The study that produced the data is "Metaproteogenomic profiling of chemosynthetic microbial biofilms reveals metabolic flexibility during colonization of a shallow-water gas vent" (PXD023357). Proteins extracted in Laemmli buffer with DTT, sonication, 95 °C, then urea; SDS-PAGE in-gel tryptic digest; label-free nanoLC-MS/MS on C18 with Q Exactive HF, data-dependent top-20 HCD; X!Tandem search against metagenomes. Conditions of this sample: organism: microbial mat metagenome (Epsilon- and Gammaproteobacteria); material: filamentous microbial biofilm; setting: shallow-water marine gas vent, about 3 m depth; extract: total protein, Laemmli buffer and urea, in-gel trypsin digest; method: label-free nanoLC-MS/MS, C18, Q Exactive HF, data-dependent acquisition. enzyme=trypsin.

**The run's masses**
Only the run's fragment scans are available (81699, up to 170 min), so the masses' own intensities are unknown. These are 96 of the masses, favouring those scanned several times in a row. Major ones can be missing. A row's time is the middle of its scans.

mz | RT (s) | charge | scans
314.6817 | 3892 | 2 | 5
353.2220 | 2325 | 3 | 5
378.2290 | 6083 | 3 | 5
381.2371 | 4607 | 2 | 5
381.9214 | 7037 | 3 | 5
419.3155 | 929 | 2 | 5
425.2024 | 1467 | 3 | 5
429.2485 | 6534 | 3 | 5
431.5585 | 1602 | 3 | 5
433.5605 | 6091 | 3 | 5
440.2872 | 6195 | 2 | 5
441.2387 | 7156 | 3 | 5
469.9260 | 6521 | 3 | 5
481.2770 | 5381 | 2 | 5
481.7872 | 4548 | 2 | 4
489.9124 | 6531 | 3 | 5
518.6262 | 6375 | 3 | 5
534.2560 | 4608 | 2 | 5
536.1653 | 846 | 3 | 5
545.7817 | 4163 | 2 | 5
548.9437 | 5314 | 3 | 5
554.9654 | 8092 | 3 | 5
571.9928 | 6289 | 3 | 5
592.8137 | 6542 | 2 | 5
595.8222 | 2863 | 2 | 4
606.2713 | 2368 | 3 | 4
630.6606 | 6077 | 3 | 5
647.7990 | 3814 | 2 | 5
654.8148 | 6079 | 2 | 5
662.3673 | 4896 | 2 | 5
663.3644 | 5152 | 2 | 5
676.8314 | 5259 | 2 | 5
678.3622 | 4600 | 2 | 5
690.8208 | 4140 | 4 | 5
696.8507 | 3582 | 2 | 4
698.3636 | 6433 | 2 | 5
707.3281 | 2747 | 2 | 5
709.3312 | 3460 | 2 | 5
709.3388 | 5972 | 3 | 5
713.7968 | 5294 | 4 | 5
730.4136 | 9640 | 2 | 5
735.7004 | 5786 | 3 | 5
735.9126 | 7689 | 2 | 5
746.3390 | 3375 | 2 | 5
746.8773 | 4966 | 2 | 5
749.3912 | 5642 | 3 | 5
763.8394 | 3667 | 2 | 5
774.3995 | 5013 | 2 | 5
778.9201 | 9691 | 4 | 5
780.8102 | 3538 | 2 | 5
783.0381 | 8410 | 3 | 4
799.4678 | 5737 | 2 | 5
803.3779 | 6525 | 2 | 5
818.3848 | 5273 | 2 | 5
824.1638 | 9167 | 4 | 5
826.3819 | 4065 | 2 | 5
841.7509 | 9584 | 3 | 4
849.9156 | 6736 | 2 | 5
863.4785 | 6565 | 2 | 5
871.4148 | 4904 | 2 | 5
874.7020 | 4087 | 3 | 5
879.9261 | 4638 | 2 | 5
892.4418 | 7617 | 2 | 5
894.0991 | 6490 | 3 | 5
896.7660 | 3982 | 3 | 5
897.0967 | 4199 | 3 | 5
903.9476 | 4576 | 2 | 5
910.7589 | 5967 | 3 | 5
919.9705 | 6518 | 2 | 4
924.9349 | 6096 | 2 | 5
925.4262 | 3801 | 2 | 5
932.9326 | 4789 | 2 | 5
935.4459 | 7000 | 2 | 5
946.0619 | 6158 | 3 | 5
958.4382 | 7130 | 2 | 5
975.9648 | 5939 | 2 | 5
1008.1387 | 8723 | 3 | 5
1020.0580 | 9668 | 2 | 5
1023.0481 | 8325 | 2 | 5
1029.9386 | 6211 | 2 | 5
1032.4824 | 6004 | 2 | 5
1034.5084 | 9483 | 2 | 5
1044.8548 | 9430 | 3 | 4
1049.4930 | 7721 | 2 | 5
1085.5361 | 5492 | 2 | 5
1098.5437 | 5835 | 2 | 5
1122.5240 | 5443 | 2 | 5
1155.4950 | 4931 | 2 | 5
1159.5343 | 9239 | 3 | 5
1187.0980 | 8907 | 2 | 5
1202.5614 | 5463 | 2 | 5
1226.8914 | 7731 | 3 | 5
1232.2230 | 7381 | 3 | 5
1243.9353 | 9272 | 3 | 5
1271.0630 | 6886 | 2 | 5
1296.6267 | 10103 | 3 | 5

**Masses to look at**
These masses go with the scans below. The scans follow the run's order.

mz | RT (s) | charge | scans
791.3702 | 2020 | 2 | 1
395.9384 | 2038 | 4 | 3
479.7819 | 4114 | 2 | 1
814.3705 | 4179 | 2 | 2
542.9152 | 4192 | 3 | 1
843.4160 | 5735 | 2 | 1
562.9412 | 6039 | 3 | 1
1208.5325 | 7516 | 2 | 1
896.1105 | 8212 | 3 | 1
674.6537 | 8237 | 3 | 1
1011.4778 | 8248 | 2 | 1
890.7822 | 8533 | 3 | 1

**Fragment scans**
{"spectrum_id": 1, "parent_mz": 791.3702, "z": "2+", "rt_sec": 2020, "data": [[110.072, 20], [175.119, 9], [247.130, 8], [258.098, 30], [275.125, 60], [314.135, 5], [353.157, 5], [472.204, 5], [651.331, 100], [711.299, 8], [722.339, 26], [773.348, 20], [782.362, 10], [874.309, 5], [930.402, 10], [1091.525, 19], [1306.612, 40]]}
Ions assigned: 175.119: y1 +R, 651.331: y5, 1091.525: y9, 1306.612: y12 +GGT, 722.339: y13 2+ +H, 275.125: b2 +HH, 930.402: b9, 314.135: b3-H2O, 472.204: b5-H2O, 247.130: a2, 782.362: prec-NH3 2+, 353.157: internal HGGT, 110.072: imm H
First choice: HHGGTPDIDPNQHR via the M+1 peak
Est. probability: 0.90
Alternative assignments: nothing close

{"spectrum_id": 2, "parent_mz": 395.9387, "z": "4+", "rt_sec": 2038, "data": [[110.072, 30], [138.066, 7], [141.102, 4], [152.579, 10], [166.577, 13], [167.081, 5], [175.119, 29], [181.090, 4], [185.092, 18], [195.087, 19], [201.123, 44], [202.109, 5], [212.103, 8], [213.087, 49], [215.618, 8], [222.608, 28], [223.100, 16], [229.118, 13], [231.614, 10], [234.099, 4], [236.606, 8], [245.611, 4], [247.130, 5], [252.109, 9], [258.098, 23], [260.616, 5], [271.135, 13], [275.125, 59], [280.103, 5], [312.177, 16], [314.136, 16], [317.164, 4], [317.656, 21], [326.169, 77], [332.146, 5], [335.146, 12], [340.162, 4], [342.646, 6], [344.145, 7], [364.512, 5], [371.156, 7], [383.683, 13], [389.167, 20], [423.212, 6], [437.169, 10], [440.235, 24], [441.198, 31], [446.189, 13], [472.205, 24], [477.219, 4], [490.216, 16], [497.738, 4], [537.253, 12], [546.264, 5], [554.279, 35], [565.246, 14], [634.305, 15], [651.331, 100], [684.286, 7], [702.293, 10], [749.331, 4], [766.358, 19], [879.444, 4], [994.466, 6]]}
Ions assigned: 175.119: y1 +R, 312.177: y2 +H, 440.235: y3 +Q, 554.279: y4 +N, 651.331: y5 +P, 326.169: y5 2+, 766.358: y6 +D, 383.683: y6 2+, 879.444: y7 +I, 994.466: y8 +D, 497.738: y8 2+, 546.264: y9 2+ +P, 364.512: y9 3+, 275.125: b2 +HH, 138.066: b2 2+, 332.146: b3 +G, 166.577: b3 2+, 389.167: b4 +G, 195.087: b4 2+, 490.216: b5 +T, 245.611: b5 2+, 702.293: b7 +PD, 423.212: y3-NH3, 537.253: y4-NH3, 634.305: y5-NH3, 317.656: y5-NH3 2+, 749.331: y6-NH3, 314.136: b3-H2O, 371.156: b4-H2O, 472.205: b5-H2O, 236.606: b5-H2O 2+, 684.286: b7-H2O, 342.646: b7-H2O 2+, 247.130: a2, 185.092: internal PD-CO, 201.123: internal DI-CO, 212.103: internal PN, 213.087: internal PD, 229.118: internal DI, 252.109: internal HGG, 340.162: internal PNQ, 344.145: internal DID, 441.198: internal PDID, 477.219: internal PNQH, 110.072: imm H, 167.081: b3 2+ 13C
First choice: HHGGTPDIDPNQHR
Est. probability: 0.99
Alternative assignments: nothing close

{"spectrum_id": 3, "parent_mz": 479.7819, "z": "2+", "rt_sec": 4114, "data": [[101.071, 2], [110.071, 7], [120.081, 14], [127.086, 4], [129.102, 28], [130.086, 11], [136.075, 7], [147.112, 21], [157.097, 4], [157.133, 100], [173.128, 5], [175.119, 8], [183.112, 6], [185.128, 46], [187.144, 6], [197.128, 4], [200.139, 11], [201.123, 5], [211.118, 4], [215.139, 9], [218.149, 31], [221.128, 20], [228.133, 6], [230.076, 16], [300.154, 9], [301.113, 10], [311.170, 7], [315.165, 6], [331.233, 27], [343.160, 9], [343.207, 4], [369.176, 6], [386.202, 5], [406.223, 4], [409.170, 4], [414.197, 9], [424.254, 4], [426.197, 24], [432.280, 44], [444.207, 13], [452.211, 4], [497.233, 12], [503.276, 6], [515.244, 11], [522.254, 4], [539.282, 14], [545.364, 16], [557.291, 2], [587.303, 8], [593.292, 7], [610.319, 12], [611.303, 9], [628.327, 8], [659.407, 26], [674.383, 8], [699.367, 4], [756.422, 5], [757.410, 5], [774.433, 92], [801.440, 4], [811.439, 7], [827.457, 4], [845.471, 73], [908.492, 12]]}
Ions assigned: 147.112: y1 +K, 218.149: y2 +A, 331.233: y3 +L, 432.280: y4 +T, 545.364: y5 +I, 659.407: y6 +N, 774.433: y7 +D, 845.471: y8 +A, 185.128: b2 +LA, 300.154: b3 +D, 414.197: b4 +N, 628.327: b6 +IT, 129.102: y1-H2O, 130.086: y1-NH3, 200.139: y2-H2O, 201.123: y2-NH3, 756.422: y7-H2O, 757.410: y7-NH3, 827.457: y8-H2O, 610.319: b6-H2O, 611.303: b6-NH3, 157.133: a2, 386.202: a4, 187.144: internal IT-CO, 197.128: internal IT-H2O, 215.139: internal IT, 228.133: internal NI, 230.076: internal DN, 301.113: internal ADN, 343.160: internal DNI, 444.207: internal DNIT
First choice: LADNITLAK
Est. probability: 0.99
Alternative assignments: nothing close

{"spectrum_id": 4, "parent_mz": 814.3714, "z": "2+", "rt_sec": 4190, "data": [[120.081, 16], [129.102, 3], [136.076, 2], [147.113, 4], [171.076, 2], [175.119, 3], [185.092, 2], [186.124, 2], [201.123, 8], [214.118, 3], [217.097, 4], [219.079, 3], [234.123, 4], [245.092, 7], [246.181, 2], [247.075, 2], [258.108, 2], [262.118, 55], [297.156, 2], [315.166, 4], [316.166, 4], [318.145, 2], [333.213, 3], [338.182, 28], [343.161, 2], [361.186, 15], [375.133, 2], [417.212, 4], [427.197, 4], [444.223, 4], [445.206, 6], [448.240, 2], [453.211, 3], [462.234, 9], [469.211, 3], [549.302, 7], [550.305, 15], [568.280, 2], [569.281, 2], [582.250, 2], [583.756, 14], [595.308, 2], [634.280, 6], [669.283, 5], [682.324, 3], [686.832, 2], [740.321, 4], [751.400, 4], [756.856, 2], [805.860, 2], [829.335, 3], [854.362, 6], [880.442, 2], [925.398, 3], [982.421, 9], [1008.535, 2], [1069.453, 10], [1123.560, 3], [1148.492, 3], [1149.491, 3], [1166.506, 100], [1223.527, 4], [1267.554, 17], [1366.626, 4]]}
Ions assigned: 147.113: y1 +K, 246.181: y2 +V, 333.213: y3 +S, 448.240: y4 +D, 595.308: y5 +F, 751.400: y7 +GV, 880.442: y8 +E, 1008.535: y9 +K, 1123.560: y10 +D, 247.075: b2 +DM, 375.133: b3 +Q, 129.102: y1-H2O, 682.324: y12-NH3 2+, 219.079: a2, 120.081: imm F
First choice: DMQEDKEGVFDSVK via the M+1 peak
Est. probability: 0.90
Alternative assignments: nothing close

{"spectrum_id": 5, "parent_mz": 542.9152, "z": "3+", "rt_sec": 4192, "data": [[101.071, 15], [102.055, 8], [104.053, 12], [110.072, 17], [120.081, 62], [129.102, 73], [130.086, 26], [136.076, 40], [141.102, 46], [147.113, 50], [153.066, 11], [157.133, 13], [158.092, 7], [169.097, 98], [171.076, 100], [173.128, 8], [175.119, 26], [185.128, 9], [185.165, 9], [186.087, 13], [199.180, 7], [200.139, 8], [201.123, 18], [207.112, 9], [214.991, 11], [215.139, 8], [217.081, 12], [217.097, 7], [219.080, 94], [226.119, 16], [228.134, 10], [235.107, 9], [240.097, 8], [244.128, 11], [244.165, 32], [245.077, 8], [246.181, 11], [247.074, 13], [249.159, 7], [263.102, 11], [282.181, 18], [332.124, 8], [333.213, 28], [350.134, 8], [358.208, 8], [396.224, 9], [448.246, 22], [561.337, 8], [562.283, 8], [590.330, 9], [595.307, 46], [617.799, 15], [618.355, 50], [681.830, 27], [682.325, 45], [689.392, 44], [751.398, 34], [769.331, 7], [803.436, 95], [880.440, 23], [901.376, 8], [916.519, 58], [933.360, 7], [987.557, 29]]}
Ions assigned: 147.113: y1 +K, 246.181: y2 +V, 333.213: y3 +S, 595.307: y5 +FD, 751.398: y7 +GV, 880.440: y8 +E, 562.283: y10 2+ +DK, 247.074: b2 +DM, 933.360: b8, 129.102: y1-H2O, 130.086: y1-NH3, 617.799: y11-H2O 2+, 681.830: y12-H2O 2+, 682.325: y12-NH3 2+, 219.080: a2, 332.124: internal FDS-H2O, 350.134: internal FDS, 101.071: imm Q, 102.055: imm E, 104.053: imm M, 120.081: imm F
First choice: DMQEDKEGVFDSVK
Est. probability: 0.99
Alternative assignments: nothing close

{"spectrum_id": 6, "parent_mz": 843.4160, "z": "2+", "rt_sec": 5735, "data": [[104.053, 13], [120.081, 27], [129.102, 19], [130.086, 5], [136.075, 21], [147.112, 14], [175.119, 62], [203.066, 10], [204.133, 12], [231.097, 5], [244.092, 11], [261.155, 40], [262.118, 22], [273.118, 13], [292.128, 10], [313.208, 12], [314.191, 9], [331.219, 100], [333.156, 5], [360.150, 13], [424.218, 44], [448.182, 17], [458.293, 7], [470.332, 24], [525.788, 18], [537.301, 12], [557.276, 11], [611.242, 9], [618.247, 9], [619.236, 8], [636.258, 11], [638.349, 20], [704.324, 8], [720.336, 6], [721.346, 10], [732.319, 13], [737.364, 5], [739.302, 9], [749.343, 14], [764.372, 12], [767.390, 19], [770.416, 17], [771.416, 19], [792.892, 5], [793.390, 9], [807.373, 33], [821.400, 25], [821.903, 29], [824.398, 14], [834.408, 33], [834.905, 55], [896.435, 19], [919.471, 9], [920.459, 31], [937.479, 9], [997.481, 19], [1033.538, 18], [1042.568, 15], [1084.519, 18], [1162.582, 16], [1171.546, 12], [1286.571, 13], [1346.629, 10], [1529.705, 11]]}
Ions assigned: 175.119: y1 +R, 331.219: y2 +R, 737.364: y6, 824.398: y7 +S, 937.479: y8 +I, 525.788: y9 2+ +I, 764.372: y13 2+, 792.892: y14 2+ +G, 273.118: b3 +TGN, 636.258: b6 +TFD, 749.343: b7 +I, 313.208: y2-H2O, 314.191: y2-NH3, 557.276: y5-NH3, 720.336: y6-NH3, 807.373: y7-NH3, 919.471: y8-H2O, 920.459: y8-NH3, 1033.538: y9-NH3, 618.247: b6-H2O, 619.236: b6-NH3, 732.319: b7-NH3, 721.346: a7, 834.408: prec-H2O 2+, 834.905: prec-NH3 2+, 244.092: internal GAD, 292.128: internal YGA, 120.081: imm F, 136.075: imm Y, 793.390: y14 2+ 13C
First choice: TGNTFDIISYGADRR
Est. probability: 0.99
Alternative assignments: nothing close

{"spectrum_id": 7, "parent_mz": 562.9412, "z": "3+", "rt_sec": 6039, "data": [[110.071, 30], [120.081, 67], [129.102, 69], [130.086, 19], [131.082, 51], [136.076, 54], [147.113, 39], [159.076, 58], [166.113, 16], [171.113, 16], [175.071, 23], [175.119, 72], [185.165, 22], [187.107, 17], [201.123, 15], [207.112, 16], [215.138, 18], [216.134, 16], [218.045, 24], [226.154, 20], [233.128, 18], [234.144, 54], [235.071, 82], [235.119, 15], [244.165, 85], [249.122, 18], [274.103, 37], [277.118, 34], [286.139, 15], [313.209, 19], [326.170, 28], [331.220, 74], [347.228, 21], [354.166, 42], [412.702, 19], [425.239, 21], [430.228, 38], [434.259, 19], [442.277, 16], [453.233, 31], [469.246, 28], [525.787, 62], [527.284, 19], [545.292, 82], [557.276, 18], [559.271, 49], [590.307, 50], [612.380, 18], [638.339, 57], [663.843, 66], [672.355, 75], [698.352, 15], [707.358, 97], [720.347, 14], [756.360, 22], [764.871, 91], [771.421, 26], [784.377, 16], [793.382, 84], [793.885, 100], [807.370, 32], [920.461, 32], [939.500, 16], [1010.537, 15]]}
Relative to scan 6, this peptide measures about 0.98 Da heavier. Shared peaks include scan 6's y1, y2 and y9 2+. Moved by the same mass, divided by the ion's charge: scan 6's b3 to 274.103, y13 2+ to 764.871, y14 2+ to 793.382.
Ions assigned: 175.119: y1 +R, 331.220: y2 +R, 166.113: y2 2+, 412.702: y7 2+, 469.246: y8 2+ +I, 525.787: y9 2+ +I, 707.358: y12 2+ +TFD, 764.871: y13 2+ +N[Deamidated], 793.382: y14 2+ +G, 159.076: b2 +TG, 274.103: b3 +N[Deamidated], 313.209: y2-H2O, 720.347: y6-NH3, 807.370: y7-NH3, 920.461: y8-NH3, 698.352: y12-H2O 2+, 756.360: y13-NH3 2+, 784.377: y14-H2O 2+, 131.082: a2, 120.081: imm F, 136.076: imm Y, 793.885: y14 2+ 13C
First choice: TGN[Deamidated]TFDIISYGADRR
Est. probability: 0.99
Alternative assignments: nothing close

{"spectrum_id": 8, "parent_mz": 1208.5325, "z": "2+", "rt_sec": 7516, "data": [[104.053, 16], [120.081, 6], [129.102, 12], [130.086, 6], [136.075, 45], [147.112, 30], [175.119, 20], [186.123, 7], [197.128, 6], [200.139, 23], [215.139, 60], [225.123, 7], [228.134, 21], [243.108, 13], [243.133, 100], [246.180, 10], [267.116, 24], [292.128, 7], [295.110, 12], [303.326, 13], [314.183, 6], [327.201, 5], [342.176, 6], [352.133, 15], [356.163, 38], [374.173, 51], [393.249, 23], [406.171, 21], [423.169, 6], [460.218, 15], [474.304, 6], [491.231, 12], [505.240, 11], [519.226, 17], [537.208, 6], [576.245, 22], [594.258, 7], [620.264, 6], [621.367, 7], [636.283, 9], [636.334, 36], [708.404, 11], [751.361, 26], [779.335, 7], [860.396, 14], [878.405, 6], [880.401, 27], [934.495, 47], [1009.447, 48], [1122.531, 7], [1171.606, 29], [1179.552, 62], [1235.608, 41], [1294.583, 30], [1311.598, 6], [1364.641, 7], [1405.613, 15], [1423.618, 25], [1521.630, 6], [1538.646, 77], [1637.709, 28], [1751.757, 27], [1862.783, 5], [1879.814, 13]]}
Ions assigned: 147.112: y1 +K, 246.180: y2 +V, 393.249: y3 +F, 636.334: y5 +NE, 751.361: y6 +D, 880.401: y7 +E, 1009.447: y8 +E, 1122.531: y9 +L, 1179.552: y10 +G, 1294.583: y11 +D, 1423.618: y12 +E, 1538.646: y13 +D, 1637.709: y14 +V, 1751.757: y15 +N, 1879.814: y17 +GA, 243.133: b2 +EI, 374.173: b3 +M, 594.258: b5 +YG, 779.335: b7 +AN, 878.405: b8 +V, 129.102: y1-H2O, 130.086: y1-NH3, 1405.613: y12-H2O, 1521.630: y13-NH3, 1862.783: y17-NH3, 225.123: b2-H2O, 356.163: b3-H2O, 519.226: b4-H2O, 576.245: b5-H2O, 860.396: b8-H2O, 215.139: a2, 243.108: internal GAN, 267.116: internal MY-CO, 292.128: internal YGA, 295.110: internal MY, 342.176: internal GANV, 352.133: internal MYG, 406.171: internal YGAN, 423.169: internal MYGA, 104.053: imm M, 120.081: imm F, 136.075: imm Y
First choice: EIMYGANVDEDGLEEDNEFVK
Est. probability: 0.99
Alternative assignments: nothing close

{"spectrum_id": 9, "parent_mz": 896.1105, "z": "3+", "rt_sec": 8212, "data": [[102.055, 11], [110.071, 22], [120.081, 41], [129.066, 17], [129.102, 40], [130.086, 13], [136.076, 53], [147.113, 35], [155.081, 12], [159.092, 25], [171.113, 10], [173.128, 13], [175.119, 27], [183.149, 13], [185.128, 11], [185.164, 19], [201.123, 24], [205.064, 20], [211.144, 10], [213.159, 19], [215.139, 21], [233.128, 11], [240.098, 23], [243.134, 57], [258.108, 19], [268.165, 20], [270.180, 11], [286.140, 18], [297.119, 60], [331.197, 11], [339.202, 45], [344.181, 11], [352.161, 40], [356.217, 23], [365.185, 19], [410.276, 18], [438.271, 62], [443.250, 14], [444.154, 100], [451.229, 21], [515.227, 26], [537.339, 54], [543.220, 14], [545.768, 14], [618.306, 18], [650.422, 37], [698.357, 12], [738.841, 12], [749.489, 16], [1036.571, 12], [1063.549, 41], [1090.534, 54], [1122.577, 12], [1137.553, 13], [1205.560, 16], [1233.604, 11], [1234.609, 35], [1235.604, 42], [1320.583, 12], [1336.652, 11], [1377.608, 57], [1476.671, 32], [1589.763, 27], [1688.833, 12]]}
Ions assigned: 147.113: y1 +K, 365.185: y3 +SM, 698.357: y6 +AYV, 1090.534: y10, 545.768: y10 2+, 1205.560: y11 +D, 1320.583: y12 +D, 1377.608: y13 +G, 1476.671: y14 +V, 738.841: y14 2+, 1589.763: y15 +I, 1688.833: y16 +V, 1063.549: y21 2+, 258.108: b2 +EQ, 129.102: y1-H2O, 130.086: y1-NH3, 240.098: b2-H2O, 297.119: b3-H2O, 444.154: b4-H2O, 543.220: b5-H2O, 102.055: a1, 155.081: internal PG, 171.113: internal GL, 185.128: internal LA, 185.164: internal VI-CO, 205.064: internal GM[Oxidation], 213.159: internal VI, 268.165: internal PGL, 270.180: internal AVV, 339.202: internal PGLA, 438.271: internal PGLAV, 537.339: internal PGLAVV, 110.071: imm H, 136.076: imm Y
First choice: EQGM[Oxidation]VPGLAVVIVGDDPASHAYVSMK
Est. probability: 0.90
Alternative assignments: nothing close

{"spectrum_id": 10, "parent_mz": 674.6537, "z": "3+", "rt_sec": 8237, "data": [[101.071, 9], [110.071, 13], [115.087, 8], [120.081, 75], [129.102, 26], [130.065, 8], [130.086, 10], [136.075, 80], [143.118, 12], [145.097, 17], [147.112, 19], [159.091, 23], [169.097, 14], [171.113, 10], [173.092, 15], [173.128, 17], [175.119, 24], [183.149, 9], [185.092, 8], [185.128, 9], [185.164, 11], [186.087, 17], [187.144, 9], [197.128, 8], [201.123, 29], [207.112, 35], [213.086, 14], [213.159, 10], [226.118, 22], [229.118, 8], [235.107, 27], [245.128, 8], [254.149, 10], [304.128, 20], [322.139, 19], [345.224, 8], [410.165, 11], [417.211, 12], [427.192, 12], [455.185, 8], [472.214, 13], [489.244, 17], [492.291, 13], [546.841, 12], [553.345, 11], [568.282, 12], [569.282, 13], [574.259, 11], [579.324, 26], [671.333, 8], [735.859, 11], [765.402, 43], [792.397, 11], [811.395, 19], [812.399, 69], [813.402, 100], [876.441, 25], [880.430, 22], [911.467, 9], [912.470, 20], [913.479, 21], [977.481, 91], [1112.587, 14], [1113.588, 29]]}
Ions assigned: 175.119: y1 +R, 345.224: y3 +GL, 492.291: y4 +F, 579.324: y5 +S, 765.402: y6 +W, 880.430: y7 +D, 977.481: y8 +P, 489.244: y8 2+, 173.092: b2 +TA, 472.214: b5 +NAN, 455.185: b5-NH3, 145.097: a2, 427.192: internal NPQS, 574.259: internal PQSNF, 101.071: imm Q, 120.081: imm F, 159.091: imm W
First choice: TANANPQSNFPDWSFGLR
Est. probability: 0.99
Alternative assignments: nothing close

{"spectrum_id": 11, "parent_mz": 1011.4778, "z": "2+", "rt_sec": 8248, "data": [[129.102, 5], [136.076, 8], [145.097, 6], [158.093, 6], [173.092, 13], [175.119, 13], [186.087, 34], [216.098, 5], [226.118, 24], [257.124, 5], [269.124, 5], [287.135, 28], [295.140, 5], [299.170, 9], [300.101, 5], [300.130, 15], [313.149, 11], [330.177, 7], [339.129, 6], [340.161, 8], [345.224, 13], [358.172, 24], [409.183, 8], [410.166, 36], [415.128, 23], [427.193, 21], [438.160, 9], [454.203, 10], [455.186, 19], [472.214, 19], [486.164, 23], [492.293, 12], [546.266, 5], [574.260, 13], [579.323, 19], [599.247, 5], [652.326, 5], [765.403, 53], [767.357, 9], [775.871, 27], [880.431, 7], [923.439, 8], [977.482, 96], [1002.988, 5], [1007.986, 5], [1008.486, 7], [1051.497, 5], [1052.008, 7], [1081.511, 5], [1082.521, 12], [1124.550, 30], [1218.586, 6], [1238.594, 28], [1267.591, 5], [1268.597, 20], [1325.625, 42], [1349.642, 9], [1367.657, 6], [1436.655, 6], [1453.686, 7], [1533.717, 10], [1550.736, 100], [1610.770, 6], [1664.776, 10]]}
The same neutral mass as scan 10, at another charge and at about the same time. The peaks in common include scan 10's b5, y1, y3, y4, y5, y6, y7 and y8.
Ions assigned: 175.119: y1 +R, 345.224: y3 +GL, 492.293: y4 +F, 579.323: y5 +S, 765.403: y6 +W, 880.431: y7 +D, 977.482: y8 +P, 1124.550: y9 +F, 1238.594: y10 +N, 1325.625: y11 +S, 1453.686: y12 +Q, 1550.736: y13 +P, 775.871: y13 2+, 1664.776: y14 +N, 173.092: b2 +TA, 287.135: b3 +N, 358.172: b4 +A, 472.214: b5 +N, 158.093: y1-NH3, 1436.655: y12-NH3, 1533.717: y13-NH3, 767.357: y13-NH3 2+, 269.124: b3-H2O, 340.161: b4-H2O, 454.203: b5-H2O, 455.186: b5-NH3, 145.097: a2, 330.177: a4, 186.087: internal AN, 216.098: internal QS, 226.118: internal PQ, 257.124: internal ANA, 295.140: internal PQS-H2O, 300.130: internal NAN, 313.149: internal PQS, 427.193: internal NPQS, 574.260: internal PQSNF
First choice: TANANPQSNFPDWSFGLR
Est. probability: 0.99
Alternative assignments: nothing close

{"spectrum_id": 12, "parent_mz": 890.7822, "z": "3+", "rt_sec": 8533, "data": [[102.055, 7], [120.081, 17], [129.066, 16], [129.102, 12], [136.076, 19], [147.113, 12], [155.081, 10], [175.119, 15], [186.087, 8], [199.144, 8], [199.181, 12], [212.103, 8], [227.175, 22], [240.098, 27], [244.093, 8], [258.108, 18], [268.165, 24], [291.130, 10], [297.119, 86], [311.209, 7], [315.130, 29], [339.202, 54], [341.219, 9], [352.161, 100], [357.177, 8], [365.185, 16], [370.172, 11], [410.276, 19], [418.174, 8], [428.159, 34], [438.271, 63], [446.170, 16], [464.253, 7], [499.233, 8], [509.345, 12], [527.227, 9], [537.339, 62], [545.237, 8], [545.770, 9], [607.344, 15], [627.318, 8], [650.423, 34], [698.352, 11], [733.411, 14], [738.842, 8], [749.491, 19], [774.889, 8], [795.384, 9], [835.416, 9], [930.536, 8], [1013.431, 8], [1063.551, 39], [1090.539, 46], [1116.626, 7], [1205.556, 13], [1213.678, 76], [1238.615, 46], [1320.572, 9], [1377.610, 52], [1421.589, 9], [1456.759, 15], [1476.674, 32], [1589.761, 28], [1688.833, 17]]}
Relative to scan 9, the neutral mass is about 15.98 Da lighter. The peaks in common include that scan's y10 2+, y11, y13, y14, y14 2+, y15, y16 and y21 2+.
Ions assigned: 147.113: y1 +K, 365.185: y3 +SM, 464.253: y4 +V, 627.318: y5 +Y, 698.352: y6 +A, 835.416: y7 +H, 1090.539: y10 +PAS, 545.770: y10 2+, 1205.556: y11 +D, 1377.610: y13 +GD, 1476.674: y14 +V, 738.842: y14 2+, 1589.761: y15 +I, 795.384: y15 2+, 1688.833: y16 +V, 1063.551: y21 2+, 258.108: b2 +EQ, 315.130: b3 +G, 446.170: b4 +M, 545.237: b5 +V, 129.102: y1-H2O, 240.098: b2-H2O, 297.119: b3-H2O, 428.159: b4-H2O, 527.227: b5-H2O, 102.055: a1, 418.174: a4, 155.081: internal PG, 186.087: internal QG, 199.144: internal VV, 268.165: internal PGL, 339.202: internal PGLA, 341.219: internal GLAV, 438.271: internal PGLAV, 537.339: internal PGLAVV, 136.076: imm Y
First choice: EQGMVPGLAVVIVGDDPASHAYVSMK
Est. probability: 0.99
Alternative assignments: nothing close

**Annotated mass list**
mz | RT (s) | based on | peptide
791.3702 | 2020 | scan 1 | HHGGTPDIDPNQHR via the M+1 peak
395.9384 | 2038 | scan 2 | HHGGTPDIDPNQHR
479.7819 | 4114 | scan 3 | LADNITLAK
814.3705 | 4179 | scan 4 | DMQEDKEGVFDSVK via the M+1 peak
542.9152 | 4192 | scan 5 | DMQEDKEGVFDSVK
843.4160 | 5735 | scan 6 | TGNTFDIISYGADRR
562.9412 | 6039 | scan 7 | TGN[Deamidated]TFDIISYGADRR
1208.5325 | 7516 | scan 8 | EIMYGANVDEDGLEEDNEFVK
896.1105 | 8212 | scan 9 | EQGM[Oxidation]VPGLAVVIVGDDPASHAYVSMK
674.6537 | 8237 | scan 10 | TANANPQSNFPDWSFGLR
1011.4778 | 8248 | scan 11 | TANANPQSNFPDWSFGLR
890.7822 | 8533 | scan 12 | EQGMVPGLAVVIVGDDPASHAYVSMK